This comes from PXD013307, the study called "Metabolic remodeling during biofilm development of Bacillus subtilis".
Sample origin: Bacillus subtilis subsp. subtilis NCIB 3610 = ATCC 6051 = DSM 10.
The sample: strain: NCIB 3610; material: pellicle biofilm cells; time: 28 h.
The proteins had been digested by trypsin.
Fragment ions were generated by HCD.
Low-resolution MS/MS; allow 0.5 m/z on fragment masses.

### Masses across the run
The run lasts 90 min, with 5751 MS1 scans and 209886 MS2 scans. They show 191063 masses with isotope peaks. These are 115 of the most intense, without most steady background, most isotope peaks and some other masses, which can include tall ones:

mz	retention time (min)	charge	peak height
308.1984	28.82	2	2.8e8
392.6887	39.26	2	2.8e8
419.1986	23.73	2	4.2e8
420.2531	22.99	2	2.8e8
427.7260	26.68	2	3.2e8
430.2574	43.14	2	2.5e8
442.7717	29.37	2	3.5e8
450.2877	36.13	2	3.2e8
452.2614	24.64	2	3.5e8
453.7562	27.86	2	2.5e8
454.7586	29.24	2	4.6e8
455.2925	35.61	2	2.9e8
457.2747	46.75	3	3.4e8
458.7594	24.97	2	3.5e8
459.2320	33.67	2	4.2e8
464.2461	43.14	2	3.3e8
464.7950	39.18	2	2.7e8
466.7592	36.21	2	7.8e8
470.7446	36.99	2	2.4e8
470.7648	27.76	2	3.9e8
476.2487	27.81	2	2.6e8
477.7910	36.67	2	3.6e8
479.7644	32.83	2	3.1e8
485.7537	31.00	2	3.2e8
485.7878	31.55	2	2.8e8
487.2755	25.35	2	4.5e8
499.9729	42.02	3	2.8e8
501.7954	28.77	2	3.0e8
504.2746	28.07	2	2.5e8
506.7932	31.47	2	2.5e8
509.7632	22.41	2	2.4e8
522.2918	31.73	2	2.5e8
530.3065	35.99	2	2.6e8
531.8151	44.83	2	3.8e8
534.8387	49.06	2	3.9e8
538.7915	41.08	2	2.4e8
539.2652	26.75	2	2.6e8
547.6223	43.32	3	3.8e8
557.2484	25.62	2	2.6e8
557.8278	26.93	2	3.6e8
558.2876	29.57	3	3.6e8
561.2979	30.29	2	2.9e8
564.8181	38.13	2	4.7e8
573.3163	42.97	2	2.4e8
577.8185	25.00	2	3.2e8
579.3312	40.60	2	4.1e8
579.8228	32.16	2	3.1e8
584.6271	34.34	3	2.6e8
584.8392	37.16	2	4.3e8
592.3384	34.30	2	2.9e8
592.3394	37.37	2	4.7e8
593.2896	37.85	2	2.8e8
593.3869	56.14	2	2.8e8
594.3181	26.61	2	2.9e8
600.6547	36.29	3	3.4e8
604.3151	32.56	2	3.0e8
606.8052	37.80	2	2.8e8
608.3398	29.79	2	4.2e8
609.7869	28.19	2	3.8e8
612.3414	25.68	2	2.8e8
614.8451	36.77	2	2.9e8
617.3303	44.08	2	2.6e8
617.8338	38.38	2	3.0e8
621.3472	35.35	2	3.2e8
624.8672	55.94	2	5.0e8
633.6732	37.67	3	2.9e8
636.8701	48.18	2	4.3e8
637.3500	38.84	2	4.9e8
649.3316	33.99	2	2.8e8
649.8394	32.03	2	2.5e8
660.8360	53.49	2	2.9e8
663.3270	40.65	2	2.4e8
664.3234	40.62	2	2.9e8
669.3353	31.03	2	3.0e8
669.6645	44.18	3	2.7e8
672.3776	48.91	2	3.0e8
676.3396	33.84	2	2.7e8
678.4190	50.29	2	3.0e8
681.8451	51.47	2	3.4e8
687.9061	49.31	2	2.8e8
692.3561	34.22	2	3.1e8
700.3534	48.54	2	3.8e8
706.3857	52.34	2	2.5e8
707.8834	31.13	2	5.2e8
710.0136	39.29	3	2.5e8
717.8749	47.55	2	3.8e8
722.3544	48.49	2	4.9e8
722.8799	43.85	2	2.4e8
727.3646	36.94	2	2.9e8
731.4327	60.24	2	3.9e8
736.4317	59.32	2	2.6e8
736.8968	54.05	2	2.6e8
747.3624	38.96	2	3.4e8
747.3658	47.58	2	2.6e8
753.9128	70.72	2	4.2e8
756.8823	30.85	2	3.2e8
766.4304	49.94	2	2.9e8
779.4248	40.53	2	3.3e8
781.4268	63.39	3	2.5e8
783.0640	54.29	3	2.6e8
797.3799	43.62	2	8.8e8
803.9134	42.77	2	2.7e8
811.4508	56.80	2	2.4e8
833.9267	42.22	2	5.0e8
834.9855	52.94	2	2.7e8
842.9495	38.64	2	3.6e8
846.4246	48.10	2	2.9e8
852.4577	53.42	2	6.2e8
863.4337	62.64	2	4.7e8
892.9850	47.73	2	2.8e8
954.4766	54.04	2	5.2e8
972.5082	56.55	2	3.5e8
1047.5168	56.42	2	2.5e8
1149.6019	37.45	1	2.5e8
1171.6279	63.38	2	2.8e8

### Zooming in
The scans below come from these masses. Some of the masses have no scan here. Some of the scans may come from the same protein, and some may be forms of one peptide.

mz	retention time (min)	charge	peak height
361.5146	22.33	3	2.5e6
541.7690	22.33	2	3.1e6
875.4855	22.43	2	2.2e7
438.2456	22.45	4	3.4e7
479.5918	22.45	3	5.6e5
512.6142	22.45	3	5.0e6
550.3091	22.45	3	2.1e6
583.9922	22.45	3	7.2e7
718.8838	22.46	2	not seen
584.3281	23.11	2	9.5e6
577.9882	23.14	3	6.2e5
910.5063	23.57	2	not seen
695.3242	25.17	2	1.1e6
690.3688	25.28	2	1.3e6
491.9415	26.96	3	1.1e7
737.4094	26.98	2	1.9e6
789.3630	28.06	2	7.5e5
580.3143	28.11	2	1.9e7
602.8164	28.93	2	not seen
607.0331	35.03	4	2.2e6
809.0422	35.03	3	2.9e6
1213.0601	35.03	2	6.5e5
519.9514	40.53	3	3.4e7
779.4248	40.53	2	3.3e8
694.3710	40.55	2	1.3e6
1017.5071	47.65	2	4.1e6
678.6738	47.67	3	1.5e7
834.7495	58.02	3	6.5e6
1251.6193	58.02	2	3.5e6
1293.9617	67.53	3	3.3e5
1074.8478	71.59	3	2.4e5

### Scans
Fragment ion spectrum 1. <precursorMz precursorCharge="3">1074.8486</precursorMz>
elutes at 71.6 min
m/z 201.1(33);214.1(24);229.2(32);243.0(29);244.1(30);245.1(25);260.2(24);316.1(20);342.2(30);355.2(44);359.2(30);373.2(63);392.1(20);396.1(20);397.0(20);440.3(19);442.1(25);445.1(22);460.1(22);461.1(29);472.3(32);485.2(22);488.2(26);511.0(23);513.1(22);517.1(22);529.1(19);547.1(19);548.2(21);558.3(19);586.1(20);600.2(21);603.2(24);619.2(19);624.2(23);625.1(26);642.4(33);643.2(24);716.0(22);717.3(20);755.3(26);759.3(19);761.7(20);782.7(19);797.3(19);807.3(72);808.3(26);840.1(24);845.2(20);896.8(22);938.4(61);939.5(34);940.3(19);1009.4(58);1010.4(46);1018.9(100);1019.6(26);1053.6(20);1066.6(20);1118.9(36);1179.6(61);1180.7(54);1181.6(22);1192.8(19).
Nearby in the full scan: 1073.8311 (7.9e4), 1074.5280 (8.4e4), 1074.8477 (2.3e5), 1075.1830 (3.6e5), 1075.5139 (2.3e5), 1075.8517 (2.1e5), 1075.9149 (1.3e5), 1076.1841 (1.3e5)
Assigned peaks:
- 260.2: y2
- 373.2: y3
- 488.2: y4
- 619.2: y5
- 807.3: y7
- 938.4: y8
- 1009.4: y9
- 1179.6: y11
- 392.1: b3
- 642.4: b5
- 755.3: b6
- 355.2: y3-H2O
- 624.2: b5-H2O
- 808.3: y7 iso1
- 939.5: y8 iso1
- 1010.4: y9 iso1
- 1180.7: y11 iso1
Proposed sequence: YDLSYISLDGNIGC(+57.02)MVNGAGLAMSTMDIIK
Confidence in the match: high

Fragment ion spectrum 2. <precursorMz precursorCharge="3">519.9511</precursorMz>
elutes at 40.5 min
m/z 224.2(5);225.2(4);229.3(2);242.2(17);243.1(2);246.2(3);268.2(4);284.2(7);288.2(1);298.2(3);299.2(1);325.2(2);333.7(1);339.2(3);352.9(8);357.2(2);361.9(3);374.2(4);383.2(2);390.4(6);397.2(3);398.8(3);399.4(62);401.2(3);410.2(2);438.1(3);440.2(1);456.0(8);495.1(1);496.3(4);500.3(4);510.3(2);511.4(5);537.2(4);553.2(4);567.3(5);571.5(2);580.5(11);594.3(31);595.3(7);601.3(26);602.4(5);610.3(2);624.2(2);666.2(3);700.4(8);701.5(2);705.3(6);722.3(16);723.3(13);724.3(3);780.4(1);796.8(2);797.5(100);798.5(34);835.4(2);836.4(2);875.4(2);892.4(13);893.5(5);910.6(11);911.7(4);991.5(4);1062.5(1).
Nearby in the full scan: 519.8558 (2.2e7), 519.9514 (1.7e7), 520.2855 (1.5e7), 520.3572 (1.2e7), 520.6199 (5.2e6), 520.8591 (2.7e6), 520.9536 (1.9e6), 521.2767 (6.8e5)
Assigned peaks:
- 246.2: y2
- 374.2: y3
- 537.2: y4
- 594.3: y5
- 722.3: y6
- 835.4: y7
- 892.4: y8
- 991.5: y9
- 1062.5: y10
- 580.5: y11++
- 284.2: b3
- 567.3: b6
- 511.4: b11++
- 595.3: y5 iso1
- 893.5: y8 iso1
Proposed sequence: AVIDPAVGLQGYQAR
Confidence in the match: very high

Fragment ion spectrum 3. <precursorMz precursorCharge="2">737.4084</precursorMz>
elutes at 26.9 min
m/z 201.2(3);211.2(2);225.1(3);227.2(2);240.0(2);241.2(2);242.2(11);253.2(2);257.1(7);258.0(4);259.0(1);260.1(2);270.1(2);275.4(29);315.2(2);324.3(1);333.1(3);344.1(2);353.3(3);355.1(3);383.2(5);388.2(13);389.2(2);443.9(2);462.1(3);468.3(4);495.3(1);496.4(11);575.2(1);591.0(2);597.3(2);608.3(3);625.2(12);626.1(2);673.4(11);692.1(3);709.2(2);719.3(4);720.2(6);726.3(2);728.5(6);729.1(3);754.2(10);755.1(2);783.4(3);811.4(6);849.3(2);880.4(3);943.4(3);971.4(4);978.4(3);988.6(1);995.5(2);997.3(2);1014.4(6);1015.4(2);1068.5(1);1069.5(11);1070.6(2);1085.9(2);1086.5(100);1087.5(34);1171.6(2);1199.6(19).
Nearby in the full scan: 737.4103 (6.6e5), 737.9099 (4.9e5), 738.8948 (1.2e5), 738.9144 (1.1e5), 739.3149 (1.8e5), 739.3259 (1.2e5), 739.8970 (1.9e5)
Assigned peaks:
- 388.2: y3
- 720.2: y6
- 978.4: y8
- 383.2: b3
- 496.4: b4
- 625.2: b5
- 754.2: b6
- 811.4: b7
- 971.4: b8
- 1086.5: b9
- 1199.6: b10
- 257.1: y2-H2O
- 608.3: b5-NH3
- 1068.5: b9-H2O
- 1069.5: b9-NH3
- 242.2: a2
- 355.1: a3
- 468.3: a4
- 597.3: a5
- 783.4: a7
- 943.4: a8
- 728.5: p-H2O++
- 389.2: y3 iso1
- 626.1: b5 iso1
- 755.1: b6 iso1
- 1070.6: b9-NH3 iso1
- 1087.5: b9 iso1
Proposed sequence: RLLIEEGC(+57.02)DIKK
Confidence in the match: very high

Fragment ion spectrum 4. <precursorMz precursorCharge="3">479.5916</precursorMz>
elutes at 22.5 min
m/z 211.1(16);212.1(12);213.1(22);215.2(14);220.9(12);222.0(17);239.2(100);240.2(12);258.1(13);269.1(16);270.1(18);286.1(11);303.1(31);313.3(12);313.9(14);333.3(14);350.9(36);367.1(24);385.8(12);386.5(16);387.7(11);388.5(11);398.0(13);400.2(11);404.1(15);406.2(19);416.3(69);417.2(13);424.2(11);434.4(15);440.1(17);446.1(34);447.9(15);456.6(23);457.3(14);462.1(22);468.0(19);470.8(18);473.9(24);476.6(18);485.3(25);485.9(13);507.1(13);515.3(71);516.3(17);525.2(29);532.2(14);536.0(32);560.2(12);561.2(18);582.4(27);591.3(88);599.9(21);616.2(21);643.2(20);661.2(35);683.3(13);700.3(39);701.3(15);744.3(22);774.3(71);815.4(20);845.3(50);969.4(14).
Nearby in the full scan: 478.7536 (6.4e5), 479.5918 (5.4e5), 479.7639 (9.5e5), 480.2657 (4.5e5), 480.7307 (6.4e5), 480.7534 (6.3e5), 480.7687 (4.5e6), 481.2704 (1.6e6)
Assigned peaks:
- 303.1: y2
- 416.3: y3
- 515.3: y4
- 258.1: y4++
- 643.2: y5
- 700.3: y6
- 350.9: y6++
- 815.4: y7
- 456.6: y8++
- 969.4: y9
- 485.3: y9++
- 536.0: y10++
- 599.9: y11++
- 446.1: y12+++
- 239.2: b2
- 367.1: b3
- 525.2: b5
- 462.1: b9++
- 286.1: y2-NH3
- 507.1: b5-H2O
- 211.1: a2
- 417.2: y3 iso1
- 516.3: y4 iso1
- 701.3: y6 iso1
Proposed sequence: THQTGPDGQVIKR
Confidence in the match: very high

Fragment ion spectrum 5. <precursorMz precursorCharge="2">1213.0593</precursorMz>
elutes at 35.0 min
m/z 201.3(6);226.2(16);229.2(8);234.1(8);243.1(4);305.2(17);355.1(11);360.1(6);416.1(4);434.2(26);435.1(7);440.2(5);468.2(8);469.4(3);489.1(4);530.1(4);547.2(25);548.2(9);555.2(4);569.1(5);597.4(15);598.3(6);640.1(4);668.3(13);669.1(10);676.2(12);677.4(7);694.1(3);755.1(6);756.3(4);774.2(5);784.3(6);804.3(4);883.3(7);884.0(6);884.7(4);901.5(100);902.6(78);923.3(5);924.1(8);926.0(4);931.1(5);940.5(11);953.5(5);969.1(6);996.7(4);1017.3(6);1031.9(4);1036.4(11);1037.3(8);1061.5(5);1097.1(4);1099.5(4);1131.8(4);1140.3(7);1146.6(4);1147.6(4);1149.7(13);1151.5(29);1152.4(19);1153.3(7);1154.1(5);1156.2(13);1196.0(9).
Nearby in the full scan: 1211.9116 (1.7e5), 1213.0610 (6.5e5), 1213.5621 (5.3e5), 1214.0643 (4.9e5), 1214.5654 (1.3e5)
Assigned peaks:
- 234.1: y2
- 305.2: y3
- 434.2: y4
- 547.2: y5
- 676.2: y6
- 901.5: y8
- 969.1: y16++
- 229.2: b2
- 360.1: b3
- 489.1: b4
- 923.3: b7
- 1036.4: b8
- 1151.5: b9
- 435.1: y4 iso1
- 548.2: y5 iso1
- 1037.3: b8 iso1
- 1152.4: b9 iso1
Proposed sequence: DIMEYRDLDEEDPKEIEASK
Confidence in the match: very high

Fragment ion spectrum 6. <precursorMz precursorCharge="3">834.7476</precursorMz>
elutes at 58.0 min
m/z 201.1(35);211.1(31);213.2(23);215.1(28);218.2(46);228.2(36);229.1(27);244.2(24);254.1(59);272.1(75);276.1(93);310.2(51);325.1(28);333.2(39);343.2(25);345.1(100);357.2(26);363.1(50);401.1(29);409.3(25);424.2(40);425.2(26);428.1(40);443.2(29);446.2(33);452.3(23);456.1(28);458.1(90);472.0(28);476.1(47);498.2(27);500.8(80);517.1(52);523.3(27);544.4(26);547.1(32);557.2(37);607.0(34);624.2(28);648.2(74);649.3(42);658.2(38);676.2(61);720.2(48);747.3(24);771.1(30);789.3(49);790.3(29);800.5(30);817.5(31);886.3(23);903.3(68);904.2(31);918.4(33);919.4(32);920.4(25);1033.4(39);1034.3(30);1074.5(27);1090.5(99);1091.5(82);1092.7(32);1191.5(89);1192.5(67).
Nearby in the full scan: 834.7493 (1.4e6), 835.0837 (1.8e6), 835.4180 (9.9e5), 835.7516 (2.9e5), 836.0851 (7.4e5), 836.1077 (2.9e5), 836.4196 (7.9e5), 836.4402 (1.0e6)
Assigned peaks:
- 218.2: y2
- 333.2: y3
- 446.2: y4
- 325.1: y6++
- 747.3: y7
- 918.4: y9
- 1033.4: y10
- 1090.5: y11
- 1191.5: y12
- 800.5: y16++
- 276.1: b2
- 363.1: b3
- 476.1: b4
- 676.2: b6
- 789.3: b7
- 903.3: b8
- 452.3: b8++
- 458.1: b4-H2O
- 658.2: b6-H2O
- 886.3: b8-NH3
- 790.3: b7 iso1
- 904.2: b8 iso1
- 1034.3: y10 iso1
- 1091.5: y11 iso1
- 1192.5: y12 iso1
Proposed sequence: DC(+57.02)SIAEINPLVVTGDGNVMALDAK
Confidence in the match: very high

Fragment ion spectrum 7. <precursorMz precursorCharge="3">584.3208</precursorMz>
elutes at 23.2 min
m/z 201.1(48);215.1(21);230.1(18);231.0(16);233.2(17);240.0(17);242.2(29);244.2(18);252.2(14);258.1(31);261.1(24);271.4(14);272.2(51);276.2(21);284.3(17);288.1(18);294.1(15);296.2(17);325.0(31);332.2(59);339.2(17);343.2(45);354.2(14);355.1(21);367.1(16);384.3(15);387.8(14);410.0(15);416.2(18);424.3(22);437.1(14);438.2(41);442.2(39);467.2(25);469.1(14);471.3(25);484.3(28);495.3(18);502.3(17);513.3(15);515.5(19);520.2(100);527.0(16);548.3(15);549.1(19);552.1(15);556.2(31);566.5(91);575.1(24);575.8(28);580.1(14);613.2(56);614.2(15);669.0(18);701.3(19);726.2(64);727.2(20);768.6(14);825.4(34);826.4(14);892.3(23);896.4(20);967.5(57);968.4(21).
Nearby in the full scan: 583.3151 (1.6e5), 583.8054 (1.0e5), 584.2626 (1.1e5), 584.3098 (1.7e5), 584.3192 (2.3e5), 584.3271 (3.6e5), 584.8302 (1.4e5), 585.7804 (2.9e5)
Assigned peaks:
- 416.2: y3
- 515.5: y4
- 258.1: y4++
- 701.3: y6
- 825.4: y15++
- 215.1: b2
- 552.1: b5
- 296.2: b3-H2O
Proposed sequence: TLVTHQTGPDGQ(+0.98)VIKR
Confidence in the match: very low

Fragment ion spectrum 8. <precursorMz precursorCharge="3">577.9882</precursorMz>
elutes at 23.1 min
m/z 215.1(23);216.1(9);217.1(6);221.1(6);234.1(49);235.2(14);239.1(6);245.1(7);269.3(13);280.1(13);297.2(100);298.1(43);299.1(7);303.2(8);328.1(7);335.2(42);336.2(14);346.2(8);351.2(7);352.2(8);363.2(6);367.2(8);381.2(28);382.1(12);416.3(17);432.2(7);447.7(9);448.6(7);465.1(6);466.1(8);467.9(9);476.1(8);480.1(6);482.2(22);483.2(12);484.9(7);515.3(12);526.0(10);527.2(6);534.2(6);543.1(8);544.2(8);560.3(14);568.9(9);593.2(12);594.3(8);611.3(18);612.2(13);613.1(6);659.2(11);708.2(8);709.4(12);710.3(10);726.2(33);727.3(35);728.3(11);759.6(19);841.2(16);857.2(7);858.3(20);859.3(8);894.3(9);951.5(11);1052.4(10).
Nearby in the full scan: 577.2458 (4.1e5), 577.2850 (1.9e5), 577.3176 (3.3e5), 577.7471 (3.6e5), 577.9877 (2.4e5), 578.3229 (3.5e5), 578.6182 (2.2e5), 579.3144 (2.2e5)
Relative to scan 4, the neutral mass is about 295.19 Da heavier. Shared peaks include that scan's y2, y3 and y4.
Assigned peaks:
- 303.2: y2
- 416.3: y3
- 515.3: y4
- 894.3: y8
- 447.7: y8++
- 951.5: y9
- 1052.4: y10
- 759.6: y14++
- 215.1: b2
- 659.2: b13++ or y12++
Proposed sequence: TLVTHQTGPD(-18.01)GQVIKR
Confidence in the match: moderate

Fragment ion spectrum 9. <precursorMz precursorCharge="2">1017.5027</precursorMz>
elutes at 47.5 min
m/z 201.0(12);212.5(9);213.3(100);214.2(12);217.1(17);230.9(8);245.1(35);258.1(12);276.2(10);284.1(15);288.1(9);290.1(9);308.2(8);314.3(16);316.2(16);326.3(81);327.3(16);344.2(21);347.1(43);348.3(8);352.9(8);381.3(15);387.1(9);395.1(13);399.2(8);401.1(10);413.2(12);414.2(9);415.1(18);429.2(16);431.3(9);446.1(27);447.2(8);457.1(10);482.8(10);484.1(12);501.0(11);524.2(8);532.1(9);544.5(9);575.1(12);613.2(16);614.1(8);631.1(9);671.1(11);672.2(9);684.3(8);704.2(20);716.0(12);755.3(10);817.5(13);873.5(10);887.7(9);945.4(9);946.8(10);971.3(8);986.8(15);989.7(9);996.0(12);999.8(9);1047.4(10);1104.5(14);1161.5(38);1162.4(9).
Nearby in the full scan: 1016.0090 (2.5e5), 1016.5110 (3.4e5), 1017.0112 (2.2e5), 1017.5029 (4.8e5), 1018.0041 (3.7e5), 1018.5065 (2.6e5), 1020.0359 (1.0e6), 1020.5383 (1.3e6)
Assigned peaks:
- 276.2: y2
- 347.1: y3
- 446.1: y4
- 575.1: y5
- 704.2: y6
- 817.5: y7
- 1047.4: y9
- 524.2: y9++
- 1104.5: y10
- 1161.5: y11
- 213.3: b2
- 326.3: b3
- 457.1: b4
- 873.5: b8
- 258.1: y2-H2O
- 308.2: b3-H2O
- 429.2: y4-NH3 or a4
- 447.2: y4 iso1
- 1162.4: y11 iso1
Proposed sequence: IVLMASEEGGTEIEEVAEK
Confidence in the match: very high

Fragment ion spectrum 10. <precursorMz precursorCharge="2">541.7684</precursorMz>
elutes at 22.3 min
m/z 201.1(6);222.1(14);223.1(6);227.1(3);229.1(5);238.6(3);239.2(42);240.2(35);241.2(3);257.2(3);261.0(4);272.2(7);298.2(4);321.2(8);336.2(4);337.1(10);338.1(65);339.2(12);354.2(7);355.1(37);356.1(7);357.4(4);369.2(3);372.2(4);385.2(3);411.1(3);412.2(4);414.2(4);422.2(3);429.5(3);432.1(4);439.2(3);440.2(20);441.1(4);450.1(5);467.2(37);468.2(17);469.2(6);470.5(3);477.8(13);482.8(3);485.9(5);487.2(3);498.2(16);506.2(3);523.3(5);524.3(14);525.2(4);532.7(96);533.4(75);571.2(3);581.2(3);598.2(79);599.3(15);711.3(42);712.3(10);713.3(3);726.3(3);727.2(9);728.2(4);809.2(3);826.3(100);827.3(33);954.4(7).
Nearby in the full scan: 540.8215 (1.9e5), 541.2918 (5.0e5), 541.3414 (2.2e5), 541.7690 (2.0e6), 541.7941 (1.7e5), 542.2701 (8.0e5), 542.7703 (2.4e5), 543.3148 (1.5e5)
Assigned peaks:
- 338.1: y2
- 467.2: y3
- 598.2: y4
- 711.3: y5
- 826.3: y6
- 954.4: y7
- 477.8: y7++
- 257.2: b2
- 372.2: b3
- 321.2: y2-NH3
- 450.1: y3-NH3
- 581.2: y4-NH3
- 354.2: b3-H2O
- 355.1: b3-NH3
- 727.2: b6-H2O
- 229.1: a2
- 532.7: p-H2O++
- 712.3: y5 iso1
- 827.3: y6 iso1
Proposed sequence: QKDIMEYR
Confidence in the match: very high

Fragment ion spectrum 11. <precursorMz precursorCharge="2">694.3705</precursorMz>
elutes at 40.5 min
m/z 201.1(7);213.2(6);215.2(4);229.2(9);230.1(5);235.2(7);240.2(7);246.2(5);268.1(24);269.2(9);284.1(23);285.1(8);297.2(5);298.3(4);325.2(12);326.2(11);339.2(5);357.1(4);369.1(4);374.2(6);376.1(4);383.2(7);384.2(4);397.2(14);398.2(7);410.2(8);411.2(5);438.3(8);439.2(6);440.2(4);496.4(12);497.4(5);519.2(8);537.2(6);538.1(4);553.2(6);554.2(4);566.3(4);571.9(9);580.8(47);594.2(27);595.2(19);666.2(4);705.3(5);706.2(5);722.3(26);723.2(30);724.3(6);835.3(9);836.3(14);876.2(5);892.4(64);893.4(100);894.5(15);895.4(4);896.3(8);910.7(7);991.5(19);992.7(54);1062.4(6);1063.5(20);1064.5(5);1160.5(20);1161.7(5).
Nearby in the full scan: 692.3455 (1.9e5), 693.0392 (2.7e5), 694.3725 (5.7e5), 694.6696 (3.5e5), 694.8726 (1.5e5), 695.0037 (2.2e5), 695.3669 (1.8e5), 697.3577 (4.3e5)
Compared with scan 2, this peptide measures about 170.11 Da lighter. The two peak together, so the shorter may have broken off the longer in the ion source. The peaks in common include that scan's y4, y5, y6, y7, y8, y9, y10 and y11++. Shifted by that mass: scan 2's b6 to 397.2 (b4 here).
Assigned peaks:
- 246.2: y2
- 374.2: y3
- 537.2: y4
- 594.2: y5
- 722.3: y6
- 835.3: y7
- 892.4: y8
- 991.5: y9
- 1062.4: y10
- 580.8: y11++
- 229.2: b2
- 397.2: b4
- 553.2: b6
- 666.2: b7
- 357.1: y3-NH3
- 519.2: y4-H2O
- 705.3: y6-NH3
- 201.1: a2
- 369.1: a4
- 496.4: b5 or y9++
Proposed sequence: IDPAVGLQGYQAR
Confidence in the match: very high

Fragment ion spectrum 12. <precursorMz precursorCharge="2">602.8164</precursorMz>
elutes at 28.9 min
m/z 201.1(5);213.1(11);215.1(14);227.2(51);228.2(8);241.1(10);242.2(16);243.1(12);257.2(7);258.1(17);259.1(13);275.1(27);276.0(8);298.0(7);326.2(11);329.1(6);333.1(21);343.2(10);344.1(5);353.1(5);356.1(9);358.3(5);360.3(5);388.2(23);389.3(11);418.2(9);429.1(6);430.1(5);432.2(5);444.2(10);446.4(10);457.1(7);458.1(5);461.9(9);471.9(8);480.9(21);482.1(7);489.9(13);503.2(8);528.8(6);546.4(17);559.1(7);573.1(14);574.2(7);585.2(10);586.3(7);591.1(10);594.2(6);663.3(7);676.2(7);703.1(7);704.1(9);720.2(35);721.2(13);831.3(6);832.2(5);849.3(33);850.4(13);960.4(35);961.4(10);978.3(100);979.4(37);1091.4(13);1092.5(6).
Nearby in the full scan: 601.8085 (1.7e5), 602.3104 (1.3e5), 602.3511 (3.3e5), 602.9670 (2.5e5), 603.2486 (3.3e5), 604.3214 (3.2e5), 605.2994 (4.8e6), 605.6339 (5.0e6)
Compared with scan 3, the neutral mass is about 269.18 Da lighter. Shared peaks include scan 3's y3, y6 and y8. Shifted by that mass: that scan's b4 to 227.2 (b2 here), b5 to 356.1 (b3 here).
Assigned peaks:
- 275.1: y2
- 388.2: y3
- 503.2: y4
- 663.3: y5
- 720.2: y6
- 849.3: y7
- 978.3: y8
- 489.9: y8++
- 1091.4: y9
- 546.4: y9++
- 227.2: b2
- 356.1: b3
- 257.2: y2-H2O
- 258.1: y2-NH3
- 831.3: y7-H2O
- 960.4: y8-H2O
- 457.1: a4
- 721.2: y6 iso1
- 850.4: y7 iso1
- 961.4: y8-H2O iso1
- 979.4: y8 iso1
- 1092.5: y9 iso1
Proposed sequence: LIEEGC(+57.02)DIKK
Confidence in the match: very high

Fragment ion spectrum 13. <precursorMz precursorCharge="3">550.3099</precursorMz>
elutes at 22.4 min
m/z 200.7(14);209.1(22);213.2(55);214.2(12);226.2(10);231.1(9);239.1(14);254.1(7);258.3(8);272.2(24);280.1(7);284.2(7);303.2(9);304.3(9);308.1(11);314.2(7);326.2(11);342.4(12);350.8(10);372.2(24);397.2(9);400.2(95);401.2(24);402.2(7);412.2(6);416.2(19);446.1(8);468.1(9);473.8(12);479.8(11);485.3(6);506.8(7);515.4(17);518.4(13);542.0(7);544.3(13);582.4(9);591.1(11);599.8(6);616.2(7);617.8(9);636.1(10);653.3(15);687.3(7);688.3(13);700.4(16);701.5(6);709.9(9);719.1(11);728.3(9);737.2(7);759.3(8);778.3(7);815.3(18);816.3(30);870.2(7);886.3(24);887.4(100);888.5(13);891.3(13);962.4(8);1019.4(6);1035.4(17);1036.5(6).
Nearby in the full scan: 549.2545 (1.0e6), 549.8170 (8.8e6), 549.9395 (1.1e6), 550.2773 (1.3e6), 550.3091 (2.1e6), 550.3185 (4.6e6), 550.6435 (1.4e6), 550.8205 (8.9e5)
Compared with scan 4, the neutral mass is about 212.15 Da heavier. The two peak together, so the shorter may have broken off the longer in the ion source. Shared peaks include scan 4's y4, y4++, y6, y6++, y7, y9++, y11++ and y12+++. Shifted by that mass: that scan's b5 to 737.2 (b7 here).
Assigned peaks:
- 303.2: y2
- 416.2: y3
- 515.4: y4
- 258.3: y4++
- 700.4: y6
- 350.8: y6++
- 815.3: y7
- 485.3: y9++
- 599.8: y11++
- 400.2: y11+++
- 446.1: y12+++
- 719.1: y13++
- 479.8: y13+++
- 213.2: b2
- 314.2: b3
- 226.2: b4++
- 737.2: b7
- 617.8: b12++
- 759.3: y14-H2O++
- 544.3: p-H2O+++
- 701.5: y6 iso1
Proposed sequence: LVTHQTGPDGQVIKR
Confidence in the match: very high

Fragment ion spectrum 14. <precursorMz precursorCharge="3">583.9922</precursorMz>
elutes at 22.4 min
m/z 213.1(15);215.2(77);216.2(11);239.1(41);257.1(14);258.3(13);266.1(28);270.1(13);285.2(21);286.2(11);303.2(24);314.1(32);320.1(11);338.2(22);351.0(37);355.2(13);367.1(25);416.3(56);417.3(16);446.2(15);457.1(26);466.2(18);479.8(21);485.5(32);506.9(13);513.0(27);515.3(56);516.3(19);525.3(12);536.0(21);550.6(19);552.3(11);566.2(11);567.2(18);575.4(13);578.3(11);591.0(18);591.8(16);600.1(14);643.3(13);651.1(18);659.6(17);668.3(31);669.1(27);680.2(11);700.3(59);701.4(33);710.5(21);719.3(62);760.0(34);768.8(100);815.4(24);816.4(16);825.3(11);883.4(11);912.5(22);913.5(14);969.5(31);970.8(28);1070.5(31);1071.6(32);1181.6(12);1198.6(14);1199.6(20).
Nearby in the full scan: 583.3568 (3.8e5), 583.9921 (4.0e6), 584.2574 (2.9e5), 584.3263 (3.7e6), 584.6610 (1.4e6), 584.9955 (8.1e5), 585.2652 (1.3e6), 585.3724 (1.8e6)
Relative to scan 13, this peptide measures about 101.05 Da heavier. The two peak together, so the shorter may have broken off the longer in the ion source. Recurring here: scan 13's y4, y6, y7, y9++, y11++, y12+++, y13++ and y13+++. Shifted by that mass: scan 13's b2 to 314.1 (b3 here).
Assigned peaks:
- 303.2: y2
- 416.3: y3
- 515.3: y4
- 643.3: y5
- 700.3: y6
- 815.4: y7
- 912.5: y8
- 457.1: y8++
- 969.5: y9
- 485.5: y9++
- 1070.5: y10
- 536.0: y10++
- 1198.6: y11
- 600.1: y11++
- 446.2: y12+++
- 719.3: y13++
- 479.8: y13+++
- 768.8: y14++
- 215.2: b2
- 314.1: b3
- 552.3: b5
- 680.2: b6
- 285.2: y2-H2O
- 1181.6: y11-NH3
- 668.3: y12++ or b13++
- 417.3: y3 iso1
- 516.3: y4 iso1
- 701.4: y6 iso1
- 816.4: y7 iso1
- 913.5: y8 iso1
Proposed sequence: TLVTHQTGPDGQVIKR
Confidence in the match: very high

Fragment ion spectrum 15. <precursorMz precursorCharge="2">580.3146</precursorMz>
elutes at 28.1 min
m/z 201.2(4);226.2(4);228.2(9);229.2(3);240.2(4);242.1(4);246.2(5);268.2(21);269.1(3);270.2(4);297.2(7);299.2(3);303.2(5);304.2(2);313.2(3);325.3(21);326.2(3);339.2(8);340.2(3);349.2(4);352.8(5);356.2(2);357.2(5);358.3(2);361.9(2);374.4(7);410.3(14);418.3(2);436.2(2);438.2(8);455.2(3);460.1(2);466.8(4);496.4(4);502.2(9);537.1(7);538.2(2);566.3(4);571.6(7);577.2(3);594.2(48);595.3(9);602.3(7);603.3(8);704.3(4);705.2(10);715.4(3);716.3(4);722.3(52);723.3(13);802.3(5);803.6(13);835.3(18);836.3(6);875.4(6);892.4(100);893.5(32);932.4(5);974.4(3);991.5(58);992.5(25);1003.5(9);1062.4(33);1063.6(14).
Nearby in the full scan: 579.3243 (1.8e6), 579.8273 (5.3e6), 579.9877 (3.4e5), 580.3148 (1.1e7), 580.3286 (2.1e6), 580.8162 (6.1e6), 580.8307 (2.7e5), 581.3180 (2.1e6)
Against scan 11, this peptide measures about 228.11 Da lighter. Shared peaks include that scan's y2, y4, y5, y6, y7, y8, y9 and y10. Moved by the same mass: that scan's b6 to 325.3 (b4 here), b7 to 438.2 (b5 here).
Assigned peaks:
- 246.2: y2
- 537.1: y4
- 594.2: y5
- 722.3: y6
- 835.3: y7
- 892.4: y8
- 991.5: y9
- 1062.4: y10
- 268.2: b3
- 325.3: b4
- 438.2: b5
- 566.3: b6
- 228.2: y2-H2O
- 356.2: y3-H2O
- 357.2: y3-NH3
- 577.2: y5-NH3
- 704.3: y6-H2O
- 705.2: y6-NH3
- 875.4: y8-NH3
- 974.4: y9-NH3
- 240.2: a3
- 297.2: a4
- 410.3: a5
- 595.3: y5 iso1
- 723.3: y6 iso1
- 836.3: y7 iso1
- 893.5: y8 iso1
- 992.5: y9 iso1
- 1063.6: y10 iso1
Proposed sequence: PAVGLQGYQAR
Confidence in the match: very high

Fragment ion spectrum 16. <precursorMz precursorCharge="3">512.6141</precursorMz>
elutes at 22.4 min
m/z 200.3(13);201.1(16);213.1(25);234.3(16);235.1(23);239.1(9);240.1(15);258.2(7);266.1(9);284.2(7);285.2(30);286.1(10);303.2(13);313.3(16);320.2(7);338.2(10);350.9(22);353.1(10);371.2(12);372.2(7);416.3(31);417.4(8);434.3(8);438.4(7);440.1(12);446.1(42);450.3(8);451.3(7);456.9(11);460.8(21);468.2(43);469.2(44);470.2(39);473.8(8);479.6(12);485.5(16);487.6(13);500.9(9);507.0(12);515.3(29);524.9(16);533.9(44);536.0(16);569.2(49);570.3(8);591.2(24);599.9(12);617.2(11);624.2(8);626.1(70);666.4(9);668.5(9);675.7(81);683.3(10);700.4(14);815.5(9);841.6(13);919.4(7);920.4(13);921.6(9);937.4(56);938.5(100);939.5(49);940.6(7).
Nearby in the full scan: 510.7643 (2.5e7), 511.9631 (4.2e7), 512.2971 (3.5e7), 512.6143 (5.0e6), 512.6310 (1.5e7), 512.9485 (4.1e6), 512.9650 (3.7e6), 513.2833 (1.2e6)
Relative to scan 4, the neutral mass is about 99.07 Da heavier. The two peak together, so the shorter may have broken off the longer in the ion source. Shared peaks include scan 4's y6, y6++, y7, y8++, y9++, y10++, y11++ and y12+++. Moved by the same mass: scan 4's b2 to 338.2 (b3 here), b5 to 624.2 (b6 here).
Assigned peaks:
- 303.2: y2
- 416.3: y3
- 515.3: y4
- 258.2: y4++
- 700.4: y6
- 350.9: y6++
- 815.5: y7
- 456.9: y8++
- 485.5: y9++
- 536.0: y10++
- 599.9: y11++
- 668.5: y12++
- 446.1: y12+++
- 201.1: b2
- 338.2: b3
- 284.2: b5++
- 624.2: b6
- 617.2: b12++
- 285.2: y2-H2O
- 683.3: y6-NH3
- 320.2: b3-H2O
- 507.0: p-H2O+++
- 417.4: y3 iso1
Proposed sequence: VTHQTGPDGQVIKR
Confidence in the match: very high

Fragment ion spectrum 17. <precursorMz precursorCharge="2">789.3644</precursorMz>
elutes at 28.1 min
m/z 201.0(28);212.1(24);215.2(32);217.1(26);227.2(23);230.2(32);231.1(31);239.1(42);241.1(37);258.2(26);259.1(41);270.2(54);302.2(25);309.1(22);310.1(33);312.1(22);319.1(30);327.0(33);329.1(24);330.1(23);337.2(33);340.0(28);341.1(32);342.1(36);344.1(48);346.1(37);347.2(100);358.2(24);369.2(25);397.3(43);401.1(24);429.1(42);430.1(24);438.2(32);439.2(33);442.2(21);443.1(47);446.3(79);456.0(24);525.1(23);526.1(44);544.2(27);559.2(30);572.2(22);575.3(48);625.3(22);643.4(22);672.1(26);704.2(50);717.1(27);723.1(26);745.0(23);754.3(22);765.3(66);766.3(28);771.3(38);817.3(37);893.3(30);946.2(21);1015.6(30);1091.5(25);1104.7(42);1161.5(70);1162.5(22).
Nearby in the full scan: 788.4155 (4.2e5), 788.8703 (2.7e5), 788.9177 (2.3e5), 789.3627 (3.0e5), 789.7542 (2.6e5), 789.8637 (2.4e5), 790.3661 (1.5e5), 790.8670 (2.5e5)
Against scan 9, the neutral mass is about 456.28 Da lighter. The peaks in common include that scan's y3, y4, y5, y6, y7, y10 and y11.
Assigned peaks:
- 347.2: y3
- 446.3: y4
- 575.3: y5
- 704.2: y6
- 817.3: y7
- 946.2: y8
- 1104.7: y10
- 1161.5: y11
- 258.2: y2-H2O
- 329.1: y3-H2O
- 270.2: b3-H2O
- 456.0: b5-H2O
- 1162.5: y11 iso1
Proposed sequence: ASEEGGTEIEEVAEK
Confidence in the match: very high

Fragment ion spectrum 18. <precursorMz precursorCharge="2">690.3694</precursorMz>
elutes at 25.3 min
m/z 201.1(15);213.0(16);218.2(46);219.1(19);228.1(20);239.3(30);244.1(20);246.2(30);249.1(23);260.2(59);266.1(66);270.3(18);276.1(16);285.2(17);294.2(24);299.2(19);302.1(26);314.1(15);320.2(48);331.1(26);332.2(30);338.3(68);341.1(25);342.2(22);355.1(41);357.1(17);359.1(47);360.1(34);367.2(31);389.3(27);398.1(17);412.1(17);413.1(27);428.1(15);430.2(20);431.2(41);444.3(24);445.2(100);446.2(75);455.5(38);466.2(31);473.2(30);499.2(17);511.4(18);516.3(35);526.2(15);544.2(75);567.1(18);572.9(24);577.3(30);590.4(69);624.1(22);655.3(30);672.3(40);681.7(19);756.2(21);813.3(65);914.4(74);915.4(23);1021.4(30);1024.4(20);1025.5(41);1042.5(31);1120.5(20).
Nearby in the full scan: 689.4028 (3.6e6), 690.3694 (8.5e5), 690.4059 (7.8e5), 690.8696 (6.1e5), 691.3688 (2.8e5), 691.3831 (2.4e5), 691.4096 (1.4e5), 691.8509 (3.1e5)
Relative to scan 16, the neutral mass is about 156.10 Da lighter. Shared peaks include that scan's b2, b3 and b6. Moved by the same mass, divided by the ion's charge: scan 16's y3 to 260.2 (y2 here), y4 to 359.1 (y3 here), y6 to 544.2 (y5 here), y12++ to 590.4 (y11++ here).
Assigned peaks:
- 260.2: y2
- 359.1: y3
- 544.2: y5
- 756.2: y7
- 813.3: y8
- 914.4: y9
- 1042.5: y10
- 590.4: y11++
- 201.1: b2
- 338.3: b3
- 466.2: b4
- 567.1: b5
- 624.1: b6
- 1021.4: b10
- 1120.5: b11
- 341.1: y3-H2O
- 526.2: y5-H2O
- 1024.4: y10-H2O
- 320.2: b3-H2O
- 915.4: y9 iso1
Proposed sequence: VTHQTGPDGQVIK
Confidence in the match: very high

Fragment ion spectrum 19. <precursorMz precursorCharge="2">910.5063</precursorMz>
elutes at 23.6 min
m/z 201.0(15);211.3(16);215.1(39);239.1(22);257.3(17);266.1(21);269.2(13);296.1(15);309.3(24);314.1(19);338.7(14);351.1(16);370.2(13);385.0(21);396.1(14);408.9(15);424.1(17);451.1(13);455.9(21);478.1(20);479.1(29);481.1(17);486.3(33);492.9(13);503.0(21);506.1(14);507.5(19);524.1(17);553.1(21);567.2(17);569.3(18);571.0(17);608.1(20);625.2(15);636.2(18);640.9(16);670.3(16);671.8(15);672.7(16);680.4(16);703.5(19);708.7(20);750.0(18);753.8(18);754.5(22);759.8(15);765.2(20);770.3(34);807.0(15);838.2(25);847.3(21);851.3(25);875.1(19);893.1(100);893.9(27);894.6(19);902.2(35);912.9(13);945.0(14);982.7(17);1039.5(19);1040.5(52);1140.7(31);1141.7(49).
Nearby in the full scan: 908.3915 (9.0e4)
Compared with scan 14, the neutral mass is about 70.04 Da heavier. Recurring here: that scan's b2, b3 and b6. Shifted by that mass: that scan's y3 to 486.3, y6 to 770.3, y8 to 982.7, y9 to 1039.5, y10 to 1140.7.
Assigned peaks:
- 486.3: y3
- 770.3: y6
- 982.7: y8
- 1039.5: y9
- 1140.7: y10
- 571.0: y10++
- 703.5: y12++
- 753.8: y13++
- 215.1: b2
- 314.1: b3
- 680.4: b6
- 838.2: b8
- 296.1: b3-H2O
Proposed sequence: TLVTHQTGPDGQVIK(+70.04)R
Confidence in the match: high

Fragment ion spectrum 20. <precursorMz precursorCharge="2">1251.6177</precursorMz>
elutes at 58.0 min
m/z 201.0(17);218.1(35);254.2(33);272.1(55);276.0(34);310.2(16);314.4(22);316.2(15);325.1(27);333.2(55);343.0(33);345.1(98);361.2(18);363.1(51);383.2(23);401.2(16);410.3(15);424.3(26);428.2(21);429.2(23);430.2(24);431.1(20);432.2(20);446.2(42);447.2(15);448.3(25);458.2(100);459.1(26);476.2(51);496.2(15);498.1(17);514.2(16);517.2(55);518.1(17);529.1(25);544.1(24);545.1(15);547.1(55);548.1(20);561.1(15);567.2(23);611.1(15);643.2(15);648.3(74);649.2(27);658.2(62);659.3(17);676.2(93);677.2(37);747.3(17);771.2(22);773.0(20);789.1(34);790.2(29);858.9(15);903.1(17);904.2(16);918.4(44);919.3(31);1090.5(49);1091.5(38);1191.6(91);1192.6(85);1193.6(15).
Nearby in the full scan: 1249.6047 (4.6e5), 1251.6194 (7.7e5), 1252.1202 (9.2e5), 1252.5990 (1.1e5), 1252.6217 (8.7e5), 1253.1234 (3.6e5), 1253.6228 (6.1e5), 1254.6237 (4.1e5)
Same neutral mass as scan 6, at another charge and at about the same time. Recurring here: that scan's b6, y2, y3, y4, y7, y9, y11 and y12.
Assigned peaks:
- 218.1: y2
- 333.2: y3
- 446.2: y4
- 517.2: y5
- 648.3: y6
- 747.3: y7
- 918.4: y9
- 1090.5: y11
- 1191.6: y12
- 276.0: b2
- 363.1: b3
- 476.2: b4
- 547.1: b5
- 676.2: b6
- 201.0: y2-NH3
- 316.2: y3-NH3
- 428.2: y4-H2O
- 429.2: y4-NH3
- 345.1: b3-H2O
- 458.2: b4-H2O
- 529.1: b5-H2O
- 658.2: b6-H2O
- 447.2: y4 iso1
- 459.1: b4-H2O iso1
- 518.1: y5 iso1
- 548.1: b5 iso1
- 649.2: y6 iso1
- 659.3: b6-H2O iso1
- 677.2: b6 iso1
- 919.3: y9 iso1
- 1091.5: y11 iso1
- 1192.6: y12 iso1
Proposed sequence: DC(+57.02)SIAEINPLVVTGDGNVMALDAK
Confidence in the match: very high

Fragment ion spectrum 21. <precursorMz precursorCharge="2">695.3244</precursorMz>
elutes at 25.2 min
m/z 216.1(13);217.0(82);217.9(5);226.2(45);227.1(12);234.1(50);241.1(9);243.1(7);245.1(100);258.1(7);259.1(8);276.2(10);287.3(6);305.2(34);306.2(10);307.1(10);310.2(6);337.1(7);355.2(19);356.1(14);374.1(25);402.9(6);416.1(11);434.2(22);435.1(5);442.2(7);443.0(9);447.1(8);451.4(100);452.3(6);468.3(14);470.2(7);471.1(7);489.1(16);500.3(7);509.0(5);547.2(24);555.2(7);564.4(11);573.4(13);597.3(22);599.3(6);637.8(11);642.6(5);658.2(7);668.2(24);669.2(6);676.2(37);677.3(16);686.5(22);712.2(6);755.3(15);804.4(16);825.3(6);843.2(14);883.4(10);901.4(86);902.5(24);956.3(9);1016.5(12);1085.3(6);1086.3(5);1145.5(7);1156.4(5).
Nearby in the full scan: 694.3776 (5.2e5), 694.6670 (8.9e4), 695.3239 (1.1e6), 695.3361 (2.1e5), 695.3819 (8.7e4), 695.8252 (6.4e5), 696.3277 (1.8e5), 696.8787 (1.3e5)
Against scan 5, the neutral mass is about 1035.47 Da lighter. The peaks in common include that scan's y2, y3, y4, y5, y6 and y8. Shifted by that mass, divided by the ion's charge: that scan's y16++ to 451.4 (y8++ here).
Assigned peaks:
- 234.1: y2
- 305.2: y3
- 434.2: y4
- 547.2: y5
- 676.2: y6
- 804.4: y7
- 402.9: y7++
- 901.4: y8
- 451.4: y8++
- 1016.5: y9
- 1145.5: y10
- 573.4: y10++
- 637.8: y11++
- 245.1: b2
- 374.1: b3
- 489.1: b4
- 843.2: b7
- 956.3: b8
- 1085.3: b9
- 1156.4: b10
- 216.1: y2-H2O
- 416.1: y4-H2O
- 658.2: y6-H2O
- 883.4: y8-H2O
- 442.2: y8-H2O++
- 564.4: y10-H2O++
- 471.1: b4-H2O
- 825.3: b7-H2O
- 217.0: a2
- 686.5: p-H2O++
- 435.1: y4 iso1
- 677.3: y6 iso1
- 902.5: y8 iso1
Proposed sequence: DEEDPKEIEASK
Confidence in the match: very high

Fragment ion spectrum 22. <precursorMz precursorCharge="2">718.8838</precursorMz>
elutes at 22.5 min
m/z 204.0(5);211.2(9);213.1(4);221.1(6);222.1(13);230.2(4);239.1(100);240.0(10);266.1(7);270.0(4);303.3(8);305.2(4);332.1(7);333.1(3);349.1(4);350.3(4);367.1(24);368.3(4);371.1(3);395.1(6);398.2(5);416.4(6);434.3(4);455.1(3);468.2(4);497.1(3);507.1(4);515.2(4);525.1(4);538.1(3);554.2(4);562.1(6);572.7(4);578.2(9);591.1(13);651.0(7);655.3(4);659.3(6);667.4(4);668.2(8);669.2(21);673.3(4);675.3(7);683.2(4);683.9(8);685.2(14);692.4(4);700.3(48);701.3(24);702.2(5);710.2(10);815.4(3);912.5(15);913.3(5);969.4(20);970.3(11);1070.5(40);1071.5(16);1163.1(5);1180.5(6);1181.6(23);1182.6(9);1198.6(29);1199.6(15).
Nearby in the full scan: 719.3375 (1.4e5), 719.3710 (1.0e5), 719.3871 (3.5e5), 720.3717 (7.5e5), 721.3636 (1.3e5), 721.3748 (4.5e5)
The same neutral mass as scan 4, at another charge and at about the same time. Shared peaks include that scan's b2, b3, b5, y2, y4, y6, y7 and y9.
Assigned peaks:
- 303.3: y2
- 515.2: y4
- 700.3: y6
- 815.4: y7
- 912.5: y8
- 969.4: y9
- 1070.5: y10
- 1198.6: y11
- 239.1: b2
- 367.1: b3
- 468.2: b4
- 525.1: b5
- 398.2: y3-H2O
- 1180.5: y11-H2O
- 1181.6: y11-NH3
- 221.1: b2-H2O
- 349.1: b3-H2O
- 211.2: a2
- 368.3: b3 iso1
- 701.3: y6 iso1
- 913.3: y8 iso1
- 970.3: y9 iso1
- 1071.5: y10 iso1
- 1182.6: y11-NH3 iso1
- 1199.6: y11 iso1
Proposed sequence: THQTGPDGQVIKR
Confidence in the match: very high

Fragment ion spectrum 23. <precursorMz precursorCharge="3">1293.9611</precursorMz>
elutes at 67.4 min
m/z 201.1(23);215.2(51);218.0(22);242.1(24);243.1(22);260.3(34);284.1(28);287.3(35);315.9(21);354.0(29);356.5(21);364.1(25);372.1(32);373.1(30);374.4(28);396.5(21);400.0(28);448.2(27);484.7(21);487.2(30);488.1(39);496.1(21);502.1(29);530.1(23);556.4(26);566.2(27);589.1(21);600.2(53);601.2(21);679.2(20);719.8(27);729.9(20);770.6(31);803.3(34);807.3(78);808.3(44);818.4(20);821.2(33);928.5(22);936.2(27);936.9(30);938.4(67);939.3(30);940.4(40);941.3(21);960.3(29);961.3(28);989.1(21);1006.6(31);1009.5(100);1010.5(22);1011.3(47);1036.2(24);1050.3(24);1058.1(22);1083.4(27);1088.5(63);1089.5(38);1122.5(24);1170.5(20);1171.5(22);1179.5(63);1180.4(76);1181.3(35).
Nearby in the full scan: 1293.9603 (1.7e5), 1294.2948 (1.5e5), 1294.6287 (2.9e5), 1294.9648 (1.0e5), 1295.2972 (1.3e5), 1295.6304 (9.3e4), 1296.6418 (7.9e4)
Relative to scan 1, this peptide measures about 657.34 Da heavier. The peaks in common include that scan's y2, y4, y7, y8, y9 and y11.
Assigned peaks:
- 260.3: y2
- 488.1: y4
- 807.3: y7
- 938.4: y8
- 1009.5: y9
- 1122.5: y10
- 1179.5: y11
- 1170.5: y33+++
- 372.1: b3
- 530.1: b5
- 821.2: b7
- 936.2: b8
- 1006.6: b18++
- 1180.4: b21++
- 242.1: y2-H2O
- 354.0: b3-H2O
- 803.3: b7-H2O
- 1171.5: b21-H2O++
- 215.2: a2
- 808.3: y7 iso1
- 939.3: y8 iso1
- 1010.5: y9 iso1
Proposed sequence: EIEASKYDLSYISLDGNIGC(+57.02)MVNGAGLAMSTMDIIK
Confidence in the match: high

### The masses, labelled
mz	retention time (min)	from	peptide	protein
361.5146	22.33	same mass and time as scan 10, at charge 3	QKDIMEYR	sucC
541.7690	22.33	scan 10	QKDIMEYR	sucC
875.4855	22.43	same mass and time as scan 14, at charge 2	TLVTHQTGPDGQVIKR	sucC
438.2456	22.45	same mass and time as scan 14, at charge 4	TLVTHQTGPDGQVIKR	sucC
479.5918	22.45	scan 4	THQTGPDGQVIKR	sucC
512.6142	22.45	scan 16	VTHQTGPDGQVIKR	sucC
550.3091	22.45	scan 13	LVTHQTGPDGQVIKR	sucC
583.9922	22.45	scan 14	TLVTHQTGPDGQVIKR	sucC
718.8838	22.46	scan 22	THQTGPDGQVIKR	sucC
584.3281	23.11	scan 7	TLVTHQTGPDGQ(+0.98)VIKR (only a guess)	sucC, if the peptide is right
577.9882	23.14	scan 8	TLVTHQTGPD(-18.01)GQVIKR (uncertain)	sucC, if the peptide is right
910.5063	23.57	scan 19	TLVTHQTGPDGQVIK(+70.04)R	sucC
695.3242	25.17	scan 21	DEEDPKEIEASK	sucC
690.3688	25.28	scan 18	VTHQTGPDGQVIK	sucC
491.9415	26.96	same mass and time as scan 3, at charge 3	RLLIEEGC(+57.02)DIKK	sucC
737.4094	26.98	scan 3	RLLIEEGC(+57.02)DIKK	sucC
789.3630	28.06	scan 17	ASEEGGTEIEEVAEK	sucC
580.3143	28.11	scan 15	PAVGLQGYQAR	sucC
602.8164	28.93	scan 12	LIEEGC(+57.02)DIKK	sucC
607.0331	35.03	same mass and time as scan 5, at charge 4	DIMEYRDLDEEDPKEIEASK	sucC
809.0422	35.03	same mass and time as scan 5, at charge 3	DIMEYRDLDEEDPKEIEASK	sucC
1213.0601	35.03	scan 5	DIMEYRDLDEEDPKEIEASK	sucC
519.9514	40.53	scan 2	AVIDPAVGLQGYQAR	sucC
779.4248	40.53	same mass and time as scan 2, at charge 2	AVIDPAVGLQGYQAR	sucC
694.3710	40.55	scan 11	IDPAVGLQGYQAR	sucC
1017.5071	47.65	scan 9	IVLMASEEGGTEIEEVAEK	sucC
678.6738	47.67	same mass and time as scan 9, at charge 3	IVLMASEEGGTEIEEVAEK	sucC
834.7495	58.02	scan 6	DC(+57.02)SIAEINPLVVTGDGNVMALDAK	sucC
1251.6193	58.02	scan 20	DC(+57.02)SIAEINPLVVTGDGNVMALDAK	sucC
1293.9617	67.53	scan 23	EIEASKYDLSYISLDGNIGC(+57.02)MVNGAGLAMSTMDIIK	sucC
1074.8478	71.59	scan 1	YDLSYISLDGNIGC(+57.02)MVNGAGLAMSTMDIIK	sucC

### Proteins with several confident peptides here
- Scans 1, 2, 3, 4, 5, 6, 9, 10, 11, 12, 13, 14, 15, 16, 17, 18, 19, 20, 21, 22 and 23: 18 peptides of Succinate--CoA ligase [ADP-forming] subunit beta (sucC, P80886). These scans cover residues 80-106, 121-139, 147-161, 192-215 and 226-277 of its 385 residues. Scans 7 and 8 may belong here too.